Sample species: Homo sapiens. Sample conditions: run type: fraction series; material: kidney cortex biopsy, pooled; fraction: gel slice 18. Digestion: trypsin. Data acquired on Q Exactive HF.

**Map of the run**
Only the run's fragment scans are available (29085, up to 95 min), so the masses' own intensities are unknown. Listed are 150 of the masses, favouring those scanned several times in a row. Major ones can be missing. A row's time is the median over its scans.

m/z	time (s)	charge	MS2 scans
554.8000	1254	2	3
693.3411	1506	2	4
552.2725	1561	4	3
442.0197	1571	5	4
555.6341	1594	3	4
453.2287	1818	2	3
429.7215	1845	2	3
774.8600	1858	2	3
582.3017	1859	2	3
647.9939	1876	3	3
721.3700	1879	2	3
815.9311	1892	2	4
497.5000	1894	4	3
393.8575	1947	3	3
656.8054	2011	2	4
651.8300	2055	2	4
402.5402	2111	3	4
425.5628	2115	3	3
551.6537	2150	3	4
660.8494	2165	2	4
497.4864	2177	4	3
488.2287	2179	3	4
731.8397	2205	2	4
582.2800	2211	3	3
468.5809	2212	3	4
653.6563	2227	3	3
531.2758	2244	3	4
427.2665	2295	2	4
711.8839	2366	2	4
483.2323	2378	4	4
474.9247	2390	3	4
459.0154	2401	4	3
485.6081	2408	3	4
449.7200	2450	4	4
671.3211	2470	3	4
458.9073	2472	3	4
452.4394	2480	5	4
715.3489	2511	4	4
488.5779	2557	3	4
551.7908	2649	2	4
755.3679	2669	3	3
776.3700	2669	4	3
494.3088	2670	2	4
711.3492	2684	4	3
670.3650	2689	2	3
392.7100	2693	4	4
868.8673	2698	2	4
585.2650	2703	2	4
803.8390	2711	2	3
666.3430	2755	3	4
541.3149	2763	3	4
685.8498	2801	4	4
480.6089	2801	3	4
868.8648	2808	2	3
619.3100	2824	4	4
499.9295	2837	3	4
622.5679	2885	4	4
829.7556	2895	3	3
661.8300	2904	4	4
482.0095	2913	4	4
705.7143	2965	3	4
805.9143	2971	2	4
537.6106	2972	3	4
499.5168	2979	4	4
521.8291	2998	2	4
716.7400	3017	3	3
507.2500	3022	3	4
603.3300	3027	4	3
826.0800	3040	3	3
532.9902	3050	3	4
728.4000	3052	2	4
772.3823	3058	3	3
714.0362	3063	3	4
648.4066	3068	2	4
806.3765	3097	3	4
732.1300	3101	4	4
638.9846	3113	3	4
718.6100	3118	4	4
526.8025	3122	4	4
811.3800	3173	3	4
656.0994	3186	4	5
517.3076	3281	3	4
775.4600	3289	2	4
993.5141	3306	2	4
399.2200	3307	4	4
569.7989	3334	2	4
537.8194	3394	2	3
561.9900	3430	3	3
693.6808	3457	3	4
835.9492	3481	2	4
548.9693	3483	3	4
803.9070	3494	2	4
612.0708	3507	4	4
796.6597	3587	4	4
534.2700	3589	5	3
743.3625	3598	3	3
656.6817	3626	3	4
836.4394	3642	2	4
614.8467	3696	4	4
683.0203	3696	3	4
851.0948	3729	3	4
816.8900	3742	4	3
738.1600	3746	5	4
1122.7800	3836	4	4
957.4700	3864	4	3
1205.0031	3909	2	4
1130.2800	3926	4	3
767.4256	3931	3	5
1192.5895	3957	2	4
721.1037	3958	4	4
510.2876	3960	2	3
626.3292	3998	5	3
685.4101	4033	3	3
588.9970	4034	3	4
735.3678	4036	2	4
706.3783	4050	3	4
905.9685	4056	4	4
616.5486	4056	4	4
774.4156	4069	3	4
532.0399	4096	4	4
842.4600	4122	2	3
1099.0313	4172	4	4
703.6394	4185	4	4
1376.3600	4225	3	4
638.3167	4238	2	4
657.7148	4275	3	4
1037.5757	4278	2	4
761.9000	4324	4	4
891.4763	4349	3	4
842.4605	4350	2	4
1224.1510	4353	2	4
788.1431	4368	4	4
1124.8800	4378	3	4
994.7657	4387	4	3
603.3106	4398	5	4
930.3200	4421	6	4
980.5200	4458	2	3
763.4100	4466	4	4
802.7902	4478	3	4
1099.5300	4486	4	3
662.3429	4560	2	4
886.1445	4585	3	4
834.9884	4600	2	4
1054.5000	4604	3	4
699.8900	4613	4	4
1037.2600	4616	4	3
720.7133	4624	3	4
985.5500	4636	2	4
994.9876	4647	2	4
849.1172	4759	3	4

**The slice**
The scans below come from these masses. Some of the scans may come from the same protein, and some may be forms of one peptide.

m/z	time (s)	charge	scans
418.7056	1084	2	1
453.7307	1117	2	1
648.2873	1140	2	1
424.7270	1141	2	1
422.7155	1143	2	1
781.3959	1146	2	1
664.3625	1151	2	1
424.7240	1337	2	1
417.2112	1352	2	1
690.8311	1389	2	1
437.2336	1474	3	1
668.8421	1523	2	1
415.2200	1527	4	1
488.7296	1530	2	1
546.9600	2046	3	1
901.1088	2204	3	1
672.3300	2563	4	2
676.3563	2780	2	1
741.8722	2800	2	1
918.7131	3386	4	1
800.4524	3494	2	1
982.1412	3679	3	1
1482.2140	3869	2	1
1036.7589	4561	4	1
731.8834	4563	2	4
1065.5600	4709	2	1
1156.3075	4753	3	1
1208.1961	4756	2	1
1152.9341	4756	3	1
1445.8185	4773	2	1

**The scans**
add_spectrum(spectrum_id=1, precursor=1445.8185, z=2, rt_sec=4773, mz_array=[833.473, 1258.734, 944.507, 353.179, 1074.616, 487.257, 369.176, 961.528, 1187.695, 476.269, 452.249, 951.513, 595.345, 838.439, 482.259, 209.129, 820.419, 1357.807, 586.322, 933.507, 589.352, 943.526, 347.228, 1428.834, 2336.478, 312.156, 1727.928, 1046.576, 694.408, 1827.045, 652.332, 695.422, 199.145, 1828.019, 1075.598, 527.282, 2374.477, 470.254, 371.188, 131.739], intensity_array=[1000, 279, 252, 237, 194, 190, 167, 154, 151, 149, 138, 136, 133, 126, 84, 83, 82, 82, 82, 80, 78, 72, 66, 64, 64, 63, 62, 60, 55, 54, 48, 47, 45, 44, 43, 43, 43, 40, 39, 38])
Likeliest peptide: (ac)-ALGSVGPVDLLVNNAAVALLQPFLEVTK [likely]
Assignments: y7 = 833.473 | y11 = 1258.734 | y8-NH3 = 944.507 | b4-H2O = 353.179 | y9 = 1074.616 | internal-PFLE = 487.257 | internal-GPVD = 369.176 | y8 = 961.528 | y10 = 1187.695 | y4 = 476.269 | b5-H2O = 452.249 | b10 = 951.513 | b9 = 838.439 | b2-H2O = 209.129 | b9-H2O = 820.419 | y12 = 1357.807 | internal-PFLEV = 586.322 | b10-H2O = 933.507 | y5 = 589.352 | y8-H2O = 943.526 | y3 = 347.228 | y13 = 1428.834 | internal-PVD = 312.156 | b11-H2O = 1046.576 | y17 = 1827.045 | a2 = 199.145 | y20-H2O 2+ = 1075.598 | b6 = 527.282 | b5 = 470.254 | b4 = 371.188

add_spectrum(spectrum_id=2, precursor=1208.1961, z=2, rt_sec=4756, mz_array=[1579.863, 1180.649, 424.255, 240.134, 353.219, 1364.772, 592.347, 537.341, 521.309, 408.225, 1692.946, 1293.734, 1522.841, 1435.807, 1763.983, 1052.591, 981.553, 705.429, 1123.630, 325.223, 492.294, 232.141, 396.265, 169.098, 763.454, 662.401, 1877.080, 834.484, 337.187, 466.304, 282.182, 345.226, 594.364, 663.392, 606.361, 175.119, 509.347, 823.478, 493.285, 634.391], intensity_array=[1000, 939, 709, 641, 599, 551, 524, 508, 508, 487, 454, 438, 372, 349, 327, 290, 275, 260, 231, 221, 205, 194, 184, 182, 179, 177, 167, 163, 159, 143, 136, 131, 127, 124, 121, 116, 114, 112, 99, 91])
Likeliest peptide: LSVPAALALGSAALGAAFATGLFLGR [confident]
Assignments: y17 = 1579.863 | y12 = 1180.649 | internal-PAALA = 424.255 | internal-PAA = 240.134 | internal-PAAL = 353.219 | y14 = 1364.772 | internal-PAALAL = 537.341 | b6-H2O = 521.309 | y18 = 1692.946 | y13 = 1293.734 | y16 = 1522.841 | y15 = 1435.807 | y19 = 1763.983 | y10 = 1052.591 | y9 = 981.553 | b8-H2O = 705.429 | y11 = 1123.630 | y4 = 492.294 | y2 = 232.141 | internal-PA = 169.098 | y7 = 763.454 | y6 = 662.401 | y20 = 1877.080 | y8 = 834.484 | b3-H2O = 282.182 | y3 = 345.226 | y1 = 175.119 | b7-H2O = 634.391

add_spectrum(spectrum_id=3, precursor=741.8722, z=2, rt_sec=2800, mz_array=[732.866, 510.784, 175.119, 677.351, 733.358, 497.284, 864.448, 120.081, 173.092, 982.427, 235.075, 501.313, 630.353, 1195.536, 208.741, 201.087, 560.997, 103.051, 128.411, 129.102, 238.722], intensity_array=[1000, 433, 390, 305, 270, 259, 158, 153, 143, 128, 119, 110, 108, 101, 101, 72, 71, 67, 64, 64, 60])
Likeliest peptide: EAFDRSFEVNLR [confident]
Assignments: p-H2O 2+ = 732.866 | y8 2+ = 510.784 | y1 = 175.119 | y11 2+ = 677.351 | p-NH3 2+ = 733.358 | y7 = 864.448 | immonium F = 120.081 | a2 = 173.092 | b8 = 982.427 | y4 = 501.313 | y5 = 630.353 | b10 = 1195.536 | b2 = 201.087

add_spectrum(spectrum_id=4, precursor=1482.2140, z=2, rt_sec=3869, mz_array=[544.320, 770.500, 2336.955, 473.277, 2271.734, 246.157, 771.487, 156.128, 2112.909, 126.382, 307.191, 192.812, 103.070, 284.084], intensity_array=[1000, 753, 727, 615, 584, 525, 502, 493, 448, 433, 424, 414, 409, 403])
Likeliest peptide: LLTLEQPQGDSM(ox)M(ox)TC(cam)EQAQLLANLAR [possible]
Assignments: y5 = 544.320 | y7 = 770.500 | y4 = 473.277 | y2 = 246.157

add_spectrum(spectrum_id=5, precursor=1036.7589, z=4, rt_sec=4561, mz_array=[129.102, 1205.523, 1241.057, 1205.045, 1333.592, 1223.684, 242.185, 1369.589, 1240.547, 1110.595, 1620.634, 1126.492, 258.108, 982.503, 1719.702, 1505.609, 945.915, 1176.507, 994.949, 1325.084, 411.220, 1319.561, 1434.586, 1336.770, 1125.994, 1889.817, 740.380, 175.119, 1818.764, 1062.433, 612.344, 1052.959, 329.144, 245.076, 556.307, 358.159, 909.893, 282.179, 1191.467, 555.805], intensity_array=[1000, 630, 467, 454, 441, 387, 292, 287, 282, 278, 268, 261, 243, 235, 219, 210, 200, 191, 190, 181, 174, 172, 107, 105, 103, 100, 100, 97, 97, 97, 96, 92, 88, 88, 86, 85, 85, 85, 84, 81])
Likeliest peptide: LKPALETLDELLAAGEAGTFDVAVVDADKENC(cam)SAYYER [confident]
Assignments: y22 2+ isotope = 1241.057 | y21 2+ = 1205.045 | y24 2+ = 1333.592 | b11 = 1223.684 | b2 = 242.185 | y22 2+ = 1240.547 | b10 = 1110.595 | y13 = 1620.634 | y19 2+ isotope = 1126.492 | internal-AGE = 258.108 | y14 = 1719.702 | y12 = 1505.609 | y20 2+ = 1176.507 | y17 2+ = 994.949 | y24-NH3 2+ = 1325.084 | internal-PALE = 411.220 | y10 = 1319.561 | y11 = 1434.586 | b12 = 1336.770 | y19 2+ = 1125.994 | y16 = 1889.817 | y1 = 175.119 | y15 = 1818.764 | y8 = 1062.433 | b11 2+ = 612.344 | internal-AAGE = 329.144 | internal-DE = 245.076 | b10 2+ isotope = 556.307 | internal-LDE = 358.159 | y15 2+ = 909.893 | internal-PAL = 282.179 | y9 = 1191.467 | b10 2+ = 555.805

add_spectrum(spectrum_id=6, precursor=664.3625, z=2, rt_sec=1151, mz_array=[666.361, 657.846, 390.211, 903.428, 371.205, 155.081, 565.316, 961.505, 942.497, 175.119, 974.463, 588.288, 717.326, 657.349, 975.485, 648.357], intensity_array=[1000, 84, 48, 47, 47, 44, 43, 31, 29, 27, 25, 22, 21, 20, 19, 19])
Likeliest peptide: unknown

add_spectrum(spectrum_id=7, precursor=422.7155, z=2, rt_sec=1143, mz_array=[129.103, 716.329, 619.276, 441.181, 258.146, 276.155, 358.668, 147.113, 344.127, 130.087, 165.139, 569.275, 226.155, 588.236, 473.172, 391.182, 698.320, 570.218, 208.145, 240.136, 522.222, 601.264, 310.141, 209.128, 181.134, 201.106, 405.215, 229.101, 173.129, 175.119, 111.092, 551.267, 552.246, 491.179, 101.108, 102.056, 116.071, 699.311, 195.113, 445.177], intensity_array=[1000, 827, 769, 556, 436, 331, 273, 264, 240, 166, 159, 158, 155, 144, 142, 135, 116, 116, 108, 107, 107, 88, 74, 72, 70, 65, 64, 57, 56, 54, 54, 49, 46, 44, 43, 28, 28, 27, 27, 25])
Likeliest peptide: KPPMDEK [confident]
Assignments: y1-H2O = 129.103 | y6 = 716.329 | y5 = 619.276 | internal-PPMD = 441.181 | y2-H2O = 258.146 | y2 = 276.155 | y6 2+ = 358.668 | y1 = 147.113 | internal-PMD = 344.127 | y1-NH3 = 130.087 | b5 = 569.275 | b2 = 226.155 | internal-PMDE = 473.172 | y3 = 391.182 | b6 = 698.320 | b2-H2O = 208.145 | y4 = 522.222 | y5-H2O = 601.264 | y5 2+ = 310.141 | b2-NH3 = 209.128 | internal-PM-CO = 201.106 | internal-PM = 229.101 | b5-H2O = 551.267 | b5-NH3 = 552.246 | a1 = 101.108 | immonium E = 102.056 | internal-PP = 195.113

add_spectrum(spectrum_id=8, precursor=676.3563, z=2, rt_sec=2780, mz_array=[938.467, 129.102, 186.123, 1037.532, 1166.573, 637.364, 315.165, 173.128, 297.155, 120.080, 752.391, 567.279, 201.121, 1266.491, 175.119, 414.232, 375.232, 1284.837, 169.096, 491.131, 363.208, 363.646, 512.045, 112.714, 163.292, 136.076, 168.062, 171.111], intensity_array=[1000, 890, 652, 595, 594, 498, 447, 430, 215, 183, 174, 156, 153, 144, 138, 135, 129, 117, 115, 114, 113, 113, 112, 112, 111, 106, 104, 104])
Likeliest peptide: GKEVWDYVTVR [confident]
Assignments: y7 = 938.467 | b2 = 186.123 | y8 = 1037.532 | y9 = 1166.573 | y5 = 637.364 | b3 = 315.165 | internal-VT-CO = 173.128 | b3-H2O = 297.155 | y6 = 752.391 | internal-VT = 201.121 | y1 = 175.119 | b4 = 414.232 | y3 = 375.232 | b2-NH3 = 169.096 | immonium Y = 136.076

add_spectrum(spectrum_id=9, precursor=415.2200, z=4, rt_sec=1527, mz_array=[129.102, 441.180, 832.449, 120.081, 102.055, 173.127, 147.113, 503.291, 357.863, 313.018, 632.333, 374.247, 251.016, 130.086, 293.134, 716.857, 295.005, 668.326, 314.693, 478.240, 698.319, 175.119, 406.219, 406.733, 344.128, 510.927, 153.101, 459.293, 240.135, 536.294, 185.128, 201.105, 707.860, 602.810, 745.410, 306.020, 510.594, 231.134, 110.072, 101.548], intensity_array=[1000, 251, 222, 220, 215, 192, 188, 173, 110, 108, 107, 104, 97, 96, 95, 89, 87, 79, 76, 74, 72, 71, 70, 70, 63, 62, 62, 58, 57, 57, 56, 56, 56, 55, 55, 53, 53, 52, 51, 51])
Against scan 7, the neutral mass is about 813.43 Da heavier. Recurring here: that scan's b6 and y1. Shifted by that mass, divided by the ion's charge: scan 7's y5 2+ to 716.857 (y12 2+ here).
Likeliest peptide: KPPMDEKSLEEARK [confident]
Assignments: y1-H2O = 129.102 | internal-PPMD = 441.180 | y7 = 832.449 | immonium E = 102.055 | y1 = 147.113 | y4 = 503.291 | y5 = 632.333 | y3 = 374.247 | y1-NH3 = 130.086 | y12 2+ = 716.857 | y11 2+ = 668.326 | y12 3+ = 478.240 | b6 = 698.319 | internal-PMD = 344.128 | y13 3+ isotope = 510.927 | b3-H2O 2+ = 153.101 | y9-H2O 2+ = 536.294 | y12-H2O 2+ = 707.860 | y10 2+ = 602.810 | y6 = 745.410 | y13 3+ = 510.594

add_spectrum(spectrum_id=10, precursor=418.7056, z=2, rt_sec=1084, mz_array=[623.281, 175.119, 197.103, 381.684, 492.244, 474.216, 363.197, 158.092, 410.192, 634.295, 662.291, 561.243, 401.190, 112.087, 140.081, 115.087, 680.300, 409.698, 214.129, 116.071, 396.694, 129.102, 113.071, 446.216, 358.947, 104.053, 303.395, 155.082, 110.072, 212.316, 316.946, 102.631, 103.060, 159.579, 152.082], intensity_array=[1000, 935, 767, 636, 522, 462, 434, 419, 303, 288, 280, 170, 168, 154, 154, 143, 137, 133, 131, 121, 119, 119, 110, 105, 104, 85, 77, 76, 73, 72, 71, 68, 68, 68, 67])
Likeliest peptide: GRMESTR [confident]
Assignments: y5 = 623.281 | y1 = 175.119 | b2-NH3 = 197.103 | y6-NH3 2+ = 381.684 | y4 = 492.244 | b4 = 474.216 | y3 = 363.197 | y1-NH3 = 158.092 | p-NH3 2+ = 410.192 | a6 = 634.295 | b6 = 662.291 | b5 = 561.243 | immonium R-NH3 = 112.087 | p-H2O 2+ = 409.698 | b2 = 214.129 | a4 = 446.216 | immonium M = 104.053

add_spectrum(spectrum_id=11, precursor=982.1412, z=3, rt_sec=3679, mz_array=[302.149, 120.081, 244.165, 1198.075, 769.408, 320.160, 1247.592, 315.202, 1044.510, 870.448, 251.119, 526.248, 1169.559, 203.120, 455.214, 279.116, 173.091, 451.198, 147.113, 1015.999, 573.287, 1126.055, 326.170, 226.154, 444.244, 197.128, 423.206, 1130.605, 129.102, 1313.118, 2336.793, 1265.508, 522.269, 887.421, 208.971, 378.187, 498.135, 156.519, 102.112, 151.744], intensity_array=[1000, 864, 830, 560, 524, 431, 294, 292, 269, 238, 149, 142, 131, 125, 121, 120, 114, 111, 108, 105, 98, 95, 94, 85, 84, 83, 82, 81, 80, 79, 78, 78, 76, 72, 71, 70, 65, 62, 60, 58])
Likeliest peptide: ATFMVGSYGPRPEEYEFLTPVEEAPK [confident]
Assignments: b3-H2O = 302.149 | immonium F = 120.081 | y2 = 244.165 | y21 2+ = 1198.075 | y7 = 769.408 | b3 = 320.160 | y22 2+ = 1247.592 | y3 = 315.202 | y18 2+ = 1044.510 | y8 = 870.448 | internal-FM-CO = 251.119 | internal-PVEEA = 526.248 | y20 2+ = 1169.559 | internal-PVEE = 455.214 | internal-FM = 279.116 | b2 = 173.091 | b4 = 451.198 | y1 = 147.113 | y17 2+ = 1015.999 | y5 = 573.287 | y19 2+ = 1126.055 | internal-PVE = 326.170 | y2-H2O = 226.154 | y4 = 444.244 | internal-PV = 197.128 | a4 = 423.206 | y10 = 1130.605 | y1-H2O = 129.102 | y23 2+ = 1313.118 | internal-FMV = 378.187

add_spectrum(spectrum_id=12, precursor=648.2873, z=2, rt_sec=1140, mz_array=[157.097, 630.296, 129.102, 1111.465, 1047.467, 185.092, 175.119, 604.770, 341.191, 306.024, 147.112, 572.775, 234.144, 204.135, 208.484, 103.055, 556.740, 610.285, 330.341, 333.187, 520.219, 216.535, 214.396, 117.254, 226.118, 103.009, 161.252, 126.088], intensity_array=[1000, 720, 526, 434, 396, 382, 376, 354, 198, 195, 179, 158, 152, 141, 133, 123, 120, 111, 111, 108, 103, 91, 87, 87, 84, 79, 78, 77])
Likeliest peptide: SPPQM(ox)EGPDHGK [confident]
Assignments: a2 = 157.097 | y1-H2O = 129.102 | y10 = 1111.465 | b2 = 185.092 | y11 2+ = 604.770 | y3 = 341.191 | y1 = 147.112 | y2 = 204.135 | y6 = 610.285 | internal-PQ = 226.118

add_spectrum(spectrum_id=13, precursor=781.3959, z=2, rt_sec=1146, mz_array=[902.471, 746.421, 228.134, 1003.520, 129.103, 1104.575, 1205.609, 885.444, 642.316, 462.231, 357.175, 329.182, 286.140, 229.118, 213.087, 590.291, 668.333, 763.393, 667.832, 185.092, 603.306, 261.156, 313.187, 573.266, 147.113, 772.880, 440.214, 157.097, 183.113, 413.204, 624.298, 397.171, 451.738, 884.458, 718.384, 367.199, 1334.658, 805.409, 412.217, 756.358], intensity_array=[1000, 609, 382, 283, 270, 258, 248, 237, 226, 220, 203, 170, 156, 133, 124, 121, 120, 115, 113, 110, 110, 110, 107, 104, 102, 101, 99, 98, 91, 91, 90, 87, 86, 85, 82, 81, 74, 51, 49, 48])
Likeliest peptide: AGVETTTPSKQSNNK [confident]
Assignments: y8 = 902.471 | b3 = 228.134 | y9 = 1003.520 | y1-H2O = 129.103 | y10 = 1104.575 | y11 = 1205.609 | y8-NH3 = 885.444 | b7-H2O = 642.316 | y4 = 462.231 | b4 = 357.175 | a4 = 329.182 | internal-GVE = 286.140 | internal-VE = 229.118 | y5 = 590.291 | y12 2+ isotope = 668.333 | y12 2+ = 667.832 | internal-PS = 185.092 | y11 2+ = 603.306 | y2 = 261.156 | internal-PSK = 313.187 | y5-NH3 = 573.266 | y1 = 147.113 | p-NH3 2+ = 772.880 | b5-H2O = 440.214 | internal-GV = 157.097 | y8 2+ = 451.738 | y8-H2O = 884.458 | y6 = 718.384 | y12 = 1334.658 | y7 = 805.409

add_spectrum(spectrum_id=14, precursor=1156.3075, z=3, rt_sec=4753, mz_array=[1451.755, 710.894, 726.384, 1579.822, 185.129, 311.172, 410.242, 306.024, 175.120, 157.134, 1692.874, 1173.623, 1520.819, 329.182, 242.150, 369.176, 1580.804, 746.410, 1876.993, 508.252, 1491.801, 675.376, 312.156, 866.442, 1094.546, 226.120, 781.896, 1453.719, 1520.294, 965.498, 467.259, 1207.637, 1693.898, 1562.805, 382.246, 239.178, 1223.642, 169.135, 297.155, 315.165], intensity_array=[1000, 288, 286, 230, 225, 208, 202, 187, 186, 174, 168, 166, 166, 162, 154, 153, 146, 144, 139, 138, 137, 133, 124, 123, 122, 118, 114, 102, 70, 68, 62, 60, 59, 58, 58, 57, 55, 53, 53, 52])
Likeliest peptide: ALGSVGPVDLLVNNAAVALLQPFLEVTKEAFDR [probable]
Assignments: y12 = 1451.755 | y12 2+ = 726.384 | y13 = 1579.822 | b2 = 185.129 | b4-H2O = 311.172 | b5-H2O = 410.242 | y1 = 175.120 | a2 = 157.134 | y14 = 1692.874 | y21 2+ = 1173.623 | b4 = 329.182 | b3 = 242.150 | internal-GPVD = 369.176 | y16 = 1876.993 | y4 = 508.252 | b16 = 1491.801 | internal-PVD = 312.156 | y7 = 866.442 | y9 = 1094.546 | internal-QP = 226.120 | y13-NH3 2+ = 781.896 | y8 = 965.498 | b6-H2O = 467.259 | y10 = 1207.637 | y13-NH3 = 1562.805

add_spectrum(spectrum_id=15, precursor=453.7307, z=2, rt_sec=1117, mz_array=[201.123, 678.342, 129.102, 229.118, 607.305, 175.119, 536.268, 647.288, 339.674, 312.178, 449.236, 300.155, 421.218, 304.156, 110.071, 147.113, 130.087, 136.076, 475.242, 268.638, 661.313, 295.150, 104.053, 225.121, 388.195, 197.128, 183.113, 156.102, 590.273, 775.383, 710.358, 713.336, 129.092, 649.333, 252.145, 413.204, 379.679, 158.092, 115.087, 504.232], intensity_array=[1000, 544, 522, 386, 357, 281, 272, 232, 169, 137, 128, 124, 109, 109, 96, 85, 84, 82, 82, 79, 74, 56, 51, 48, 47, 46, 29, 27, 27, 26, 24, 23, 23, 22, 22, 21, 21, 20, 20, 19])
Likeliest peptide: DLAASHHR [confident]
Assignments: a2 = 201.123 | y6 = 678.342 | b2 = 229.118 | y5 = 607.305 | y1 = 175.119 | y4 = 536.268 | y6 2+ = 339.674 | y2 = 312.178 | y3 = 449.236 | b3 = 300.155 | y5 2+ = 304.156 | immonium H = 110.071 | y4 2+ = 268.638 | y6-NH3 = 661.313 | y2-NH3 = 295.150 | y5-NH3 = 590.273 | y1-NH3 = 158.092

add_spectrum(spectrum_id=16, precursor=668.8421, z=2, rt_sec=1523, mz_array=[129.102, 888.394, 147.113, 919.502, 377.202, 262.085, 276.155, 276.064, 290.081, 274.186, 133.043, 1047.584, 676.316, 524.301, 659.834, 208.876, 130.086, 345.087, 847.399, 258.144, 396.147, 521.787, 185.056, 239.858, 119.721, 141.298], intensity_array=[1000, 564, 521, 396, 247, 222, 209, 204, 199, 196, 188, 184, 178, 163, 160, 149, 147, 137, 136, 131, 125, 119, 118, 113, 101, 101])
Likeliest peptide: C(cam)EKGTTAVLTEK [confident]
Assignments: y1-H2O = 129.102 | y1 = 147.113 | y9 = 919.502 | y3 = 377.202 | a2 = 262.085 | y2 = 276.155 | b2 = 290.081 | a1 = 133.043 | y10 = 1047.584 | y10 2+ = 524.301 | p-H2O 2+ = 659.834 | y1-NH3 = 130.086 | b8 = 847.399 | y2-H2O = 258.144

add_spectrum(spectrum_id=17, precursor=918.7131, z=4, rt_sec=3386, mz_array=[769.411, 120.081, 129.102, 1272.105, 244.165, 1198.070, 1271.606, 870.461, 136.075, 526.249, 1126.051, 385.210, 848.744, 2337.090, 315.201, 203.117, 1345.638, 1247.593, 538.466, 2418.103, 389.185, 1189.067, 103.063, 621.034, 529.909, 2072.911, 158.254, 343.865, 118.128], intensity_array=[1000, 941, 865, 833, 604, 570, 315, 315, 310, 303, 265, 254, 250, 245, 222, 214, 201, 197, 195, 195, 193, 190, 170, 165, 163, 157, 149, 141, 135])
Compared with scan 11, the neutral mass is about 727.42 Da heavier. Recurring here: that scan's y2, y3, y7, y8, y19 2+, y21 2+ and y22 2+.
Likeliest peptide: TGVKVDKATFMVGSYGPRPEEYEFLTPVEEAPK [probable]
Assignments: y7 = 769.411 | immonium F = 120.081 | y1-H2O = 129.102 | b23 2+ isotope = 1272.105 | y2 = 244.165 | y21 2+ = 1198.070 | b23 2+ = 1271.606 | y8 = 870.461 | immonium Y = 136.075 | internal-PVEEA = 526.249 | y19 2+ = 1126.051 | y7 2+ = 385.210 | y3 = 315.201 | y22 2+ = 1247.593 | y21-H2O 2+ = 1189.067

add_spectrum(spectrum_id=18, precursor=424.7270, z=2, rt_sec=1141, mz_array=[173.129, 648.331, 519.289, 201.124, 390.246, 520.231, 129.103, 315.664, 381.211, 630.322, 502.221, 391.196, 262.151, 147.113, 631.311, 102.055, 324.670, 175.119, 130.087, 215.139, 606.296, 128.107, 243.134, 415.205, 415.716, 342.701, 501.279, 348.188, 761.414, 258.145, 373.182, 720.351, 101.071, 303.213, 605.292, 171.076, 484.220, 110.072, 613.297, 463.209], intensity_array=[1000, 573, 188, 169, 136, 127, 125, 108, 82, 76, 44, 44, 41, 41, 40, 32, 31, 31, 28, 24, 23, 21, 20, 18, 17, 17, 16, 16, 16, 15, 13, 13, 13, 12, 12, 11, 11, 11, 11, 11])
Likeliest peptide: SLEESRK [confident]
Assignments: a2 = 173.129 | y5 = 648.331 | y4 = 519.289 | b2 = 201.124 | y3 = 390.246 | y1-H2O = 129.103 | y5-H2O 2+ = 315.664 | y6 2+ = 381.211 | y5-H2O = 630.322 | y1 = 147.113 | y5-NH3 = 631.311 | immonium E = 102.055 | y5 2+ = 324.670 | y1-NH3 = 130.087 | internal-LE-CO = 215.139 | internal-LE = 243.134 | y4-H2O = 501.279 | y6 = 761.414 | internal-ESR = 373.182 | y2 = 303.213

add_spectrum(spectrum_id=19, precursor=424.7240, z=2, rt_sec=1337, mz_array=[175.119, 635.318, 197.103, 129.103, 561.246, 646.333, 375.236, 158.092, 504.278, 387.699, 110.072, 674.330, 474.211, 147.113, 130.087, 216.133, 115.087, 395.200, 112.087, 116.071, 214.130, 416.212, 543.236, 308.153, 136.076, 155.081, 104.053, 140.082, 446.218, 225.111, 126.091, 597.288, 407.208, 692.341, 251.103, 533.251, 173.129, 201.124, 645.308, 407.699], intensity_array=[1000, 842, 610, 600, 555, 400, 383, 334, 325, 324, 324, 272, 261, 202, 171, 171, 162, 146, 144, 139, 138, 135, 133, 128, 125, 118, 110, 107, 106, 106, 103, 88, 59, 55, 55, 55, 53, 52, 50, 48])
Likeliest peptide: GRMESIR [confident]
Assignments: y1 = 175.119 | y5 = 635.318 | b2-NH3 = 197.103 | b5 = 561.246 | a6 = 646.333 | y3 = 375.236 | y1-NH3 = 158.092 | y4 = 504.278 | y6-NH3 2+ = 387.699 | b6 = 674.330 | b4 = 474.211 | immonium R-NH3 = 112.087 | b2 = 214.130 | p-NH3 2+ = 416.212 | b5-H2O = 543.236 | immonium M = 104.053 | a4 = 446.218 | a5 = 533.251 | internal-SI-CO = 173.129 | internal-SI = 201.124

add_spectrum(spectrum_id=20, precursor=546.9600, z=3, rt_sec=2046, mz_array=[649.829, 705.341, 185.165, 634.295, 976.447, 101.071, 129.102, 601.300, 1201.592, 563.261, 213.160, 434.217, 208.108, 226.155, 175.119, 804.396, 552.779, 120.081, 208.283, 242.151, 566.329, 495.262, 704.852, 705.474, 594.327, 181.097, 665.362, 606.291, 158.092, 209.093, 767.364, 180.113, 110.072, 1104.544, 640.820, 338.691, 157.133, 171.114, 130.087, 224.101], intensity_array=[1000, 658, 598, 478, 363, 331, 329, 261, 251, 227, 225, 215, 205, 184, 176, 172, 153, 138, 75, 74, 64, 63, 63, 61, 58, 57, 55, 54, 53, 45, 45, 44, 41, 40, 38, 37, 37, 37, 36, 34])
Likeliest peptide: VLQPPKGDVAAEC(cam)VR [confident]
Assignments: y12 2+ = 649.829 | y6 = 705.341 | a2 = 185.165 | y5 = 634.295 | y9 = 976.447 | immonium Q = 101.071 | y11 2+ = 601.300 | y11 = 1201.592 | y4 = 563.261 | b2 = 213.160 | y3 = 434.217 | internal-PK = 226.155 | y1 = 175.119 | y7 = 804.396 | y10 2+ = 552.779 | internal-LQ = 242.151 | y13-H2O 2+ = 704.852 | b12-H2O 2+ = 594.327 | y1-NH3 = 158.092 | y10 = 1104.544 | y12-H2O 2+ = 640.820 | internal-VA = 171.114

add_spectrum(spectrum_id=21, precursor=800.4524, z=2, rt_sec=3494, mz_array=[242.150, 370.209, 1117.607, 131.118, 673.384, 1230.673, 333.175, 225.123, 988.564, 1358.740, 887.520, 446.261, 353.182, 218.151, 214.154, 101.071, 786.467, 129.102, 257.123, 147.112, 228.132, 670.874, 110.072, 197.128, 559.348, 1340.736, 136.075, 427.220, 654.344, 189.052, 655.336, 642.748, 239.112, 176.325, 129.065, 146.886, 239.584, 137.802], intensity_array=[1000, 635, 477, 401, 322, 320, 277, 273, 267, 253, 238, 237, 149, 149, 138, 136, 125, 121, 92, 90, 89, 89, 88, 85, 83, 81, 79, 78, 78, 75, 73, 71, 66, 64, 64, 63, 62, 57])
Likeliest peptide: IQQIETTLNILDAK [confident]
Assignments: b2 = 242.150 | b3 = 370.209 | y10 = 1117.607 | y6 = 673.384 | y11 = 1230.673 | y3 = 333.175 | b2-NH3 = 225.123 | y9 = 988.564 | y12 = 1358.740 | y8 = 887.520 | y4 = 446.261 | b3-NH3 = 353.182 | y2 = 218.151 | a2 = 214.154 | immonium Q = 101.071 | y7 = 786.467 | y1-H2O = 129.102 | internal-QQ = 257.123 | y1 = 147.112 | internal-LN = 228.132 | y12-H2O 2+ = 670.874 | y5 = 559.348 | y12-H2O = 1340.736

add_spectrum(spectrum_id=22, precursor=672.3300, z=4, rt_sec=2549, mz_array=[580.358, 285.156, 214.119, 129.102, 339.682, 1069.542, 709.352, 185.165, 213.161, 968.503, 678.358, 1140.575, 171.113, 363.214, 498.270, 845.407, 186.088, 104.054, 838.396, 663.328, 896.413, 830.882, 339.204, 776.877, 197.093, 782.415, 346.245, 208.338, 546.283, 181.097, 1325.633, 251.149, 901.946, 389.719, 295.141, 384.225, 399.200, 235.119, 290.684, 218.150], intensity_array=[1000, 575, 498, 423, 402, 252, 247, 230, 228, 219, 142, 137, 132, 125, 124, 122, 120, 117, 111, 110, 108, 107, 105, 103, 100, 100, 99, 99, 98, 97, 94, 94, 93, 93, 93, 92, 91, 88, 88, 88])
Likeliest peptide: VNAVNPTVVMTSM(ox)GQATWSDPHKAK selected as M+1 [likely]; alternatively VNAVNPTVVM(ox)TSMGQATWSDPHKAK selected as M+1 [unlikely]
Assignments (top candidate): y5 = 580.358 | b3 = 285.156 | b2 = 214.119 | y1-H2O = 129.102 | y6-NH3 2+ = 339.682 | y9 = 1069.542 | y8 = 968.503 | b7-H2O = 678.358 | y10 = 1140.575 | internal-AV = 171.113 | internal-PHK = 363.214 | b5 = 498.270 | internal-NA = 186.088 | immonium M = 104.054 | y12 2+ = 663.328 | y16 2+ = 896.413 | y15 2+ = 830.882 | b2-NH3 = 197.093 | y7 = 782.415 | y3 = 346.245 | b4 = 384.225 | internal-NAVN = 399.200 | internal-PH = 235.119 | y5 2+ = 290.684 | y2 = 218.150

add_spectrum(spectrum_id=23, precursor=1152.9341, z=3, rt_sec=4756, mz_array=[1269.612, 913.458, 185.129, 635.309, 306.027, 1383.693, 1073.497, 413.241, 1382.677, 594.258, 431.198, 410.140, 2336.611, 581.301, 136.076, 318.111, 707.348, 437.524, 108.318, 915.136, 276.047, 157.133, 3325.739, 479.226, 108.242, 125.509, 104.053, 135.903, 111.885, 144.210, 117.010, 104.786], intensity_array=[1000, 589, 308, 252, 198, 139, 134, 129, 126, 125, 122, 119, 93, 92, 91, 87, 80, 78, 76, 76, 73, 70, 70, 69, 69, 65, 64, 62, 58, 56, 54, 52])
Likeliest peptide: ALIDMYIEGIADLGEMILLLPVC(cam)PPEEKDAK [possible]
Assignments: y11 = 1269.612 | y8 = 913.458 | b2 = 185.129 | y11 2+ = 635.309 | y9 = 1073.497 | b4 = 413.241 | y12 = 1382.677 | internal-LGEM = 431.198 | internal-DMY = 410.140 | immonium Y = 136.076 | internal-GEM = 318.111 | b6 = 707.348 | a2 = 157.133 | immonium M = 104.053

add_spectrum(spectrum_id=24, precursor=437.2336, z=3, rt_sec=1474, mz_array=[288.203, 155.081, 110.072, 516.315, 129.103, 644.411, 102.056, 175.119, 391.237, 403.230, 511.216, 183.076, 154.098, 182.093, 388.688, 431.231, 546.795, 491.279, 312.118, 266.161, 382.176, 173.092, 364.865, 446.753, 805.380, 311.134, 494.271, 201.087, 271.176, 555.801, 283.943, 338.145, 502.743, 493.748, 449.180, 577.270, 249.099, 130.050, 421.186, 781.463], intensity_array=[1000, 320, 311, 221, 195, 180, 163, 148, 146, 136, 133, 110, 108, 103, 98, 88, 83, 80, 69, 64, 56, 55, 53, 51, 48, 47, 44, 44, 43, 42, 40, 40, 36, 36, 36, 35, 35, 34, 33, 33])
Likeliest peptide: QAEAEHKIDLR [confident]
Assignments: y2 = 288.203 | immonium H = 110.072 | y4 = 516.315 | y5 = 644.411 | immonium E = 102.056 | y1 = 175.119 | y6 2+ = 391.237 | y3 = 403.230 | b5-H2O = 511.216 | b2-NH3 = 183.076 | b2-H2O = 182.093 | b7-H2O 2+ = 388.688 | p-H2O 3+ = 431.231 | y9-H2O 2+ = 546.795 | y8 2+ = 491.279 | b3-NH3 = 312.118 | internal-HK = 266.161 | b4-H2O = 382.176 | internal-AE-CO = 173.092 | y7-H2O 2+ = 446.753 | b3-H2O = 311.134 | internal-HKID = 494.271 | internal-AE = 201.087 | y2-NH3 = 271.176 | y9 2+ = 555.801 | internal-AEH = 338.145 | b9-H2O 2+ = 502.743 | y6 = 781.463

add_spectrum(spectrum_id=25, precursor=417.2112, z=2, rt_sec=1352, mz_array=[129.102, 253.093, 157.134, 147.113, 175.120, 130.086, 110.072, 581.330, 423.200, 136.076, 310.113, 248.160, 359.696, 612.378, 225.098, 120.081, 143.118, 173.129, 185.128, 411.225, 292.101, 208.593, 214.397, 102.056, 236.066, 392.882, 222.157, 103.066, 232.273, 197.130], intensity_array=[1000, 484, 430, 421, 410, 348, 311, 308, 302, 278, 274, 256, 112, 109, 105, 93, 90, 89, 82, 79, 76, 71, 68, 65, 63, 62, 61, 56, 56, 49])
Likeliest peptide: DHGLYTK [confident]
Assignments: y1-H2O = 129.102 | b2 = 253.093 | y1 = 147.113 | y1-NH3 = 130.086 | immonium H = 110.072 | y5 = 581.330 | b4 = 423.200 | immonium Y = 136.076 | b3 = 310.113 | y2 = 248.160 | y6 2+ = 359.696 | a2 = 225.098 | y3 = 411.225 | b3-H2O = 292.101

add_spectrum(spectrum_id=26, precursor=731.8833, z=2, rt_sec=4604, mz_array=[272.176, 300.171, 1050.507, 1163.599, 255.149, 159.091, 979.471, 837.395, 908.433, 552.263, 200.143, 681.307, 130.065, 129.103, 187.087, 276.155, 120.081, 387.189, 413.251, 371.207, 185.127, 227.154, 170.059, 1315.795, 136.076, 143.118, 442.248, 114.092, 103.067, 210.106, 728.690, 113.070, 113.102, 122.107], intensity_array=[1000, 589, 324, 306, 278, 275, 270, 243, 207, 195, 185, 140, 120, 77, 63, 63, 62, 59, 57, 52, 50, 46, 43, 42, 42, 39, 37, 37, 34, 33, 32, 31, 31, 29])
Likeliest peptide: WLLAAAGVEFEEK [confident]
Assignments: a2 = 272.176 | b2 = 300.171 | y10 = 1050.507 | y11 = 1163.599 | immonium W = 159.091 | y9 = 979.471 | y7 = 837.395 | y8 = 908.433 | y4 = 552.263 | y5 = 681.307 | y1-H2O = 129.103 | y2 = 276.155 | immonium F = 120.081 | y3-H2O = 387.189 | b3 = 413.251 | internal-LA = 185.127

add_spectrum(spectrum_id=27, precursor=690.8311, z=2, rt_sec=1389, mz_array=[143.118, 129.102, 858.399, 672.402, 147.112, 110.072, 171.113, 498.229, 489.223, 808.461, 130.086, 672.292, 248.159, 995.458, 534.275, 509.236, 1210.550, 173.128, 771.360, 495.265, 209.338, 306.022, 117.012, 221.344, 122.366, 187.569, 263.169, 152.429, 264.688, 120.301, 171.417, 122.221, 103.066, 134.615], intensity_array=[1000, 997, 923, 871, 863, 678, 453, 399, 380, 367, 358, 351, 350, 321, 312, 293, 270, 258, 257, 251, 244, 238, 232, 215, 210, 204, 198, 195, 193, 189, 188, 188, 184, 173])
Likeliest peptide: AVTNHSVYC(pam)STK [likely]
Assignments: a2 = 143.118 | y1-H2O = 129.102 | y7 = 858.399 | y1 = 147.112 | immonium H = 110.072 | b2 = 171.113 | y8 2+ = 498.229 | y8-H2O 2+ = 489.223 | y1-NH3 = 130.086 | y5 = 672.292 | y2 = 248.159 | y8 = 995.458 | y4 = 509.236 | y10 = 1210.550 | y6 = 771.360

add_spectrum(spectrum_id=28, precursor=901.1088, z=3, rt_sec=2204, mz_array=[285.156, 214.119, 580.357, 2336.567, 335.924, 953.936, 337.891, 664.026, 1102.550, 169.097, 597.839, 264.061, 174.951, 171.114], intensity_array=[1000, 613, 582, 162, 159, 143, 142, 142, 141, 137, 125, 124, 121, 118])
Likeliest peptide: VNAVNPTVVM(ox)TSM(ox)GQATWSDPHKAK [possible]
Assignments: b3 = 285.156 | b2 = 214.119 | y5 = 580.357 | y17 2+ = 953.936 | internal-AV = 171.114

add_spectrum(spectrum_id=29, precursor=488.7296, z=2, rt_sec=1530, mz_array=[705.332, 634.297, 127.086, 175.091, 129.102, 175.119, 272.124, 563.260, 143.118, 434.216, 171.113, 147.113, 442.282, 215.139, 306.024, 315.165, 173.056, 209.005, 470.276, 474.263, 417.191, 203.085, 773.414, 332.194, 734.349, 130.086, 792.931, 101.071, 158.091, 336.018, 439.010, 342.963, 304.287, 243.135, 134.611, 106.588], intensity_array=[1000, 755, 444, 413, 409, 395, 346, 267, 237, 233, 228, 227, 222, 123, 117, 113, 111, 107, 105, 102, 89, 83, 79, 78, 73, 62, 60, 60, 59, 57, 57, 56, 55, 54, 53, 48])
Compared with scan 20, this peptide measures about 662.41 Da lighter. Shared peaks include that scan's y1, y3, y4, y5 and y6.
Likeliest peptide: GDVAAEC(cam)VR [confident]
Assignments: y6 = 705.332 | y5 = 634.297 | y1 = 175.119 | b3 = 272.124 | y4 = 563.260 | internal-VA-CO = 143.118 | y3 = 434.216 | internal-VA = 171.113 | b2 = 173.056 | y3-NH3 = 417.191 | y1-NH3 = 158.091

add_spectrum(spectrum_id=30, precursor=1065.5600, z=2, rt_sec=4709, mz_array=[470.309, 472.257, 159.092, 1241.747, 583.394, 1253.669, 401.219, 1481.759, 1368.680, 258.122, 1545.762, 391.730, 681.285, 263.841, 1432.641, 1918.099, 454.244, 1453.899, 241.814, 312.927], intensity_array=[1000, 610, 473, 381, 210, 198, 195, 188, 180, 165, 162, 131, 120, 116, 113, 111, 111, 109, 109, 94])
Likeliest peptide: TLWAILDGTDQM(ox)WLPVVR [probable]
Assignments: y4 = 470.309 | b4 = 472.257 | immonium W = 159.092 | y5 = 583.394 | y11-CH4SO = 1253.669 | b3 = 401.219 | internal-WA = 258.122 | y13 = 1545.762 | b4-H2O = 454.244

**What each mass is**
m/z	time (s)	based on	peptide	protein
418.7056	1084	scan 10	GRMESTR	GSTA1
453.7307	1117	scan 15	DLAASHHR	NMNAT3
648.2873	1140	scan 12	SPPQM(ox)EGPDHGK	NMNAT3
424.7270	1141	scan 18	SLEESRK	GSTA2
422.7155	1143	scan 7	KPPMDEK	GSTA1 (or a close relative)
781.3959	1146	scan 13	AGVETTTPSKQSNNK	IGLC2 (or a close relative)
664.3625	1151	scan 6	no label	-
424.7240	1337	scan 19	GRMESIR	GSTA2
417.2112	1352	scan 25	DHGLYTK	NMNAT3
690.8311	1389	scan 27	AVTNHSVYC(pam)STK (uncertain)	DCXR, if the peptide is right
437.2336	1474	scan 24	QAEAEHKIDLR	COMTD1
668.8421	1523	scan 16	C(cam)EKGTTAVLTEK	PSMB7
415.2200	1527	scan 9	KPPMDEKSLEEARK	GSTA1 (or a close relative)
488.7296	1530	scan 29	GDVAAEC(cam)VR	COMTD1
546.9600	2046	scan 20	VLQPPKGDVAAEC(cam)VR	COMTD1
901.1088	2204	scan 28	VNAVNPTVVM(ox)TSM(ox)GQATWSDPHKAK (uncertain)	DCXR, if the peptide is right
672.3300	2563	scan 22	VNAVNPTVVMTSM(ox)GQATWSDPHKAK selected as M+1 (site uncertain)	DCXR
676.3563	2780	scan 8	GKEVWDYVTVR	SCPEP1
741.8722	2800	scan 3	EAFDRSFEVNLR	DCXR
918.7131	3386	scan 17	TGVKVDKATFMVGSYGPRPEEYEFLTPVEEAPK	ARHGDIB
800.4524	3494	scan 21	IQQIETTLNILDAK	WASHC3
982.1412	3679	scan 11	ATFMVGSYGPRPEEYEFLTPVEEAPK	ARHGDIB
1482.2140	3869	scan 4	LLTLEQPQGDSM(ox)M(ox)TC(cam)EQAQLLANLAR (uncertain)	COMTD1, if the peptide is right
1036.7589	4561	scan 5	LKPALETLDELLAAGEAGTFDVAVVDADKENC(cam)SAYYER	COMTD1
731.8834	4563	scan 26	WLLAAAGVEFEEK	GSTA1 (or a close relative)
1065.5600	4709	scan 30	TLWAILDGTDQM(ox)WLPVVR	PGAM2
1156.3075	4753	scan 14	ALGSVGPVDLLVNNAAVALLQPFLEVTKEAFDR	DCXR
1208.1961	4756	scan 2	LSVPAALALGSAALGAAFATGLFLGR	COMTD1
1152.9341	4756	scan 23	ALIDMYIEGIADLGEMILLLPVC(cam)PPEEKDAK (uncertain)	GSTA1, if the peptide is right
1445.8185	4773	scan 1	(ac)-ALGSVGPVDLLVNNAAVALLQPFLEVTK (uncertain)	DCXR, if the peptide is right

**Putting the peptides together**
- Scans 2, 5, 20, 24 and 29: 5 peptides of Catechol O-methyltransferase domain-containing protein 1 (COMTD1, Q86VU5). These scans cover residues 8-33, 149-197 and 219-233 of its 262 residues. Scan 4 may belong here too.
- Scans 3, 14 and 22: 3 peptides of L-xylulose reductase (DCXR, Q7Z4W1). These scans cover residues 70-109 and 174-198 of its 244 residues. Scans 1, 27 and 28 may belong here too.
- Scans 7, 9, 10 and 26: 4 peptides of Glutathione S-transferase A1 (GSTA1, P08263). These scans cover residues 14-33 and 205-218 of its 222 residues. 3 of the peptides could also come from a close relative. Scan 23 may belong here too.
- Scans 11 and 17: 2 peptides of Rho GDP-dissociation inhibitor 2 (ARHGDIB, P52566). These scans cover residues 132-164 of its 201 residues.
- Scans 12, 15 and 25: 3 peptides of Nicotinamide/nicotinic acid mononucleotide adenylyltransferase 3 (NMNAT3, Q96T66). These scans cover residues 57-64, 107-118 and 229-235 of its 252 residues.
- Scans 18 and 19: 2 peptides of Glutathione S-transferase A2 (GSTA2, P09210). These scans cover residues 14-20 and 212-218 of its 222 residues.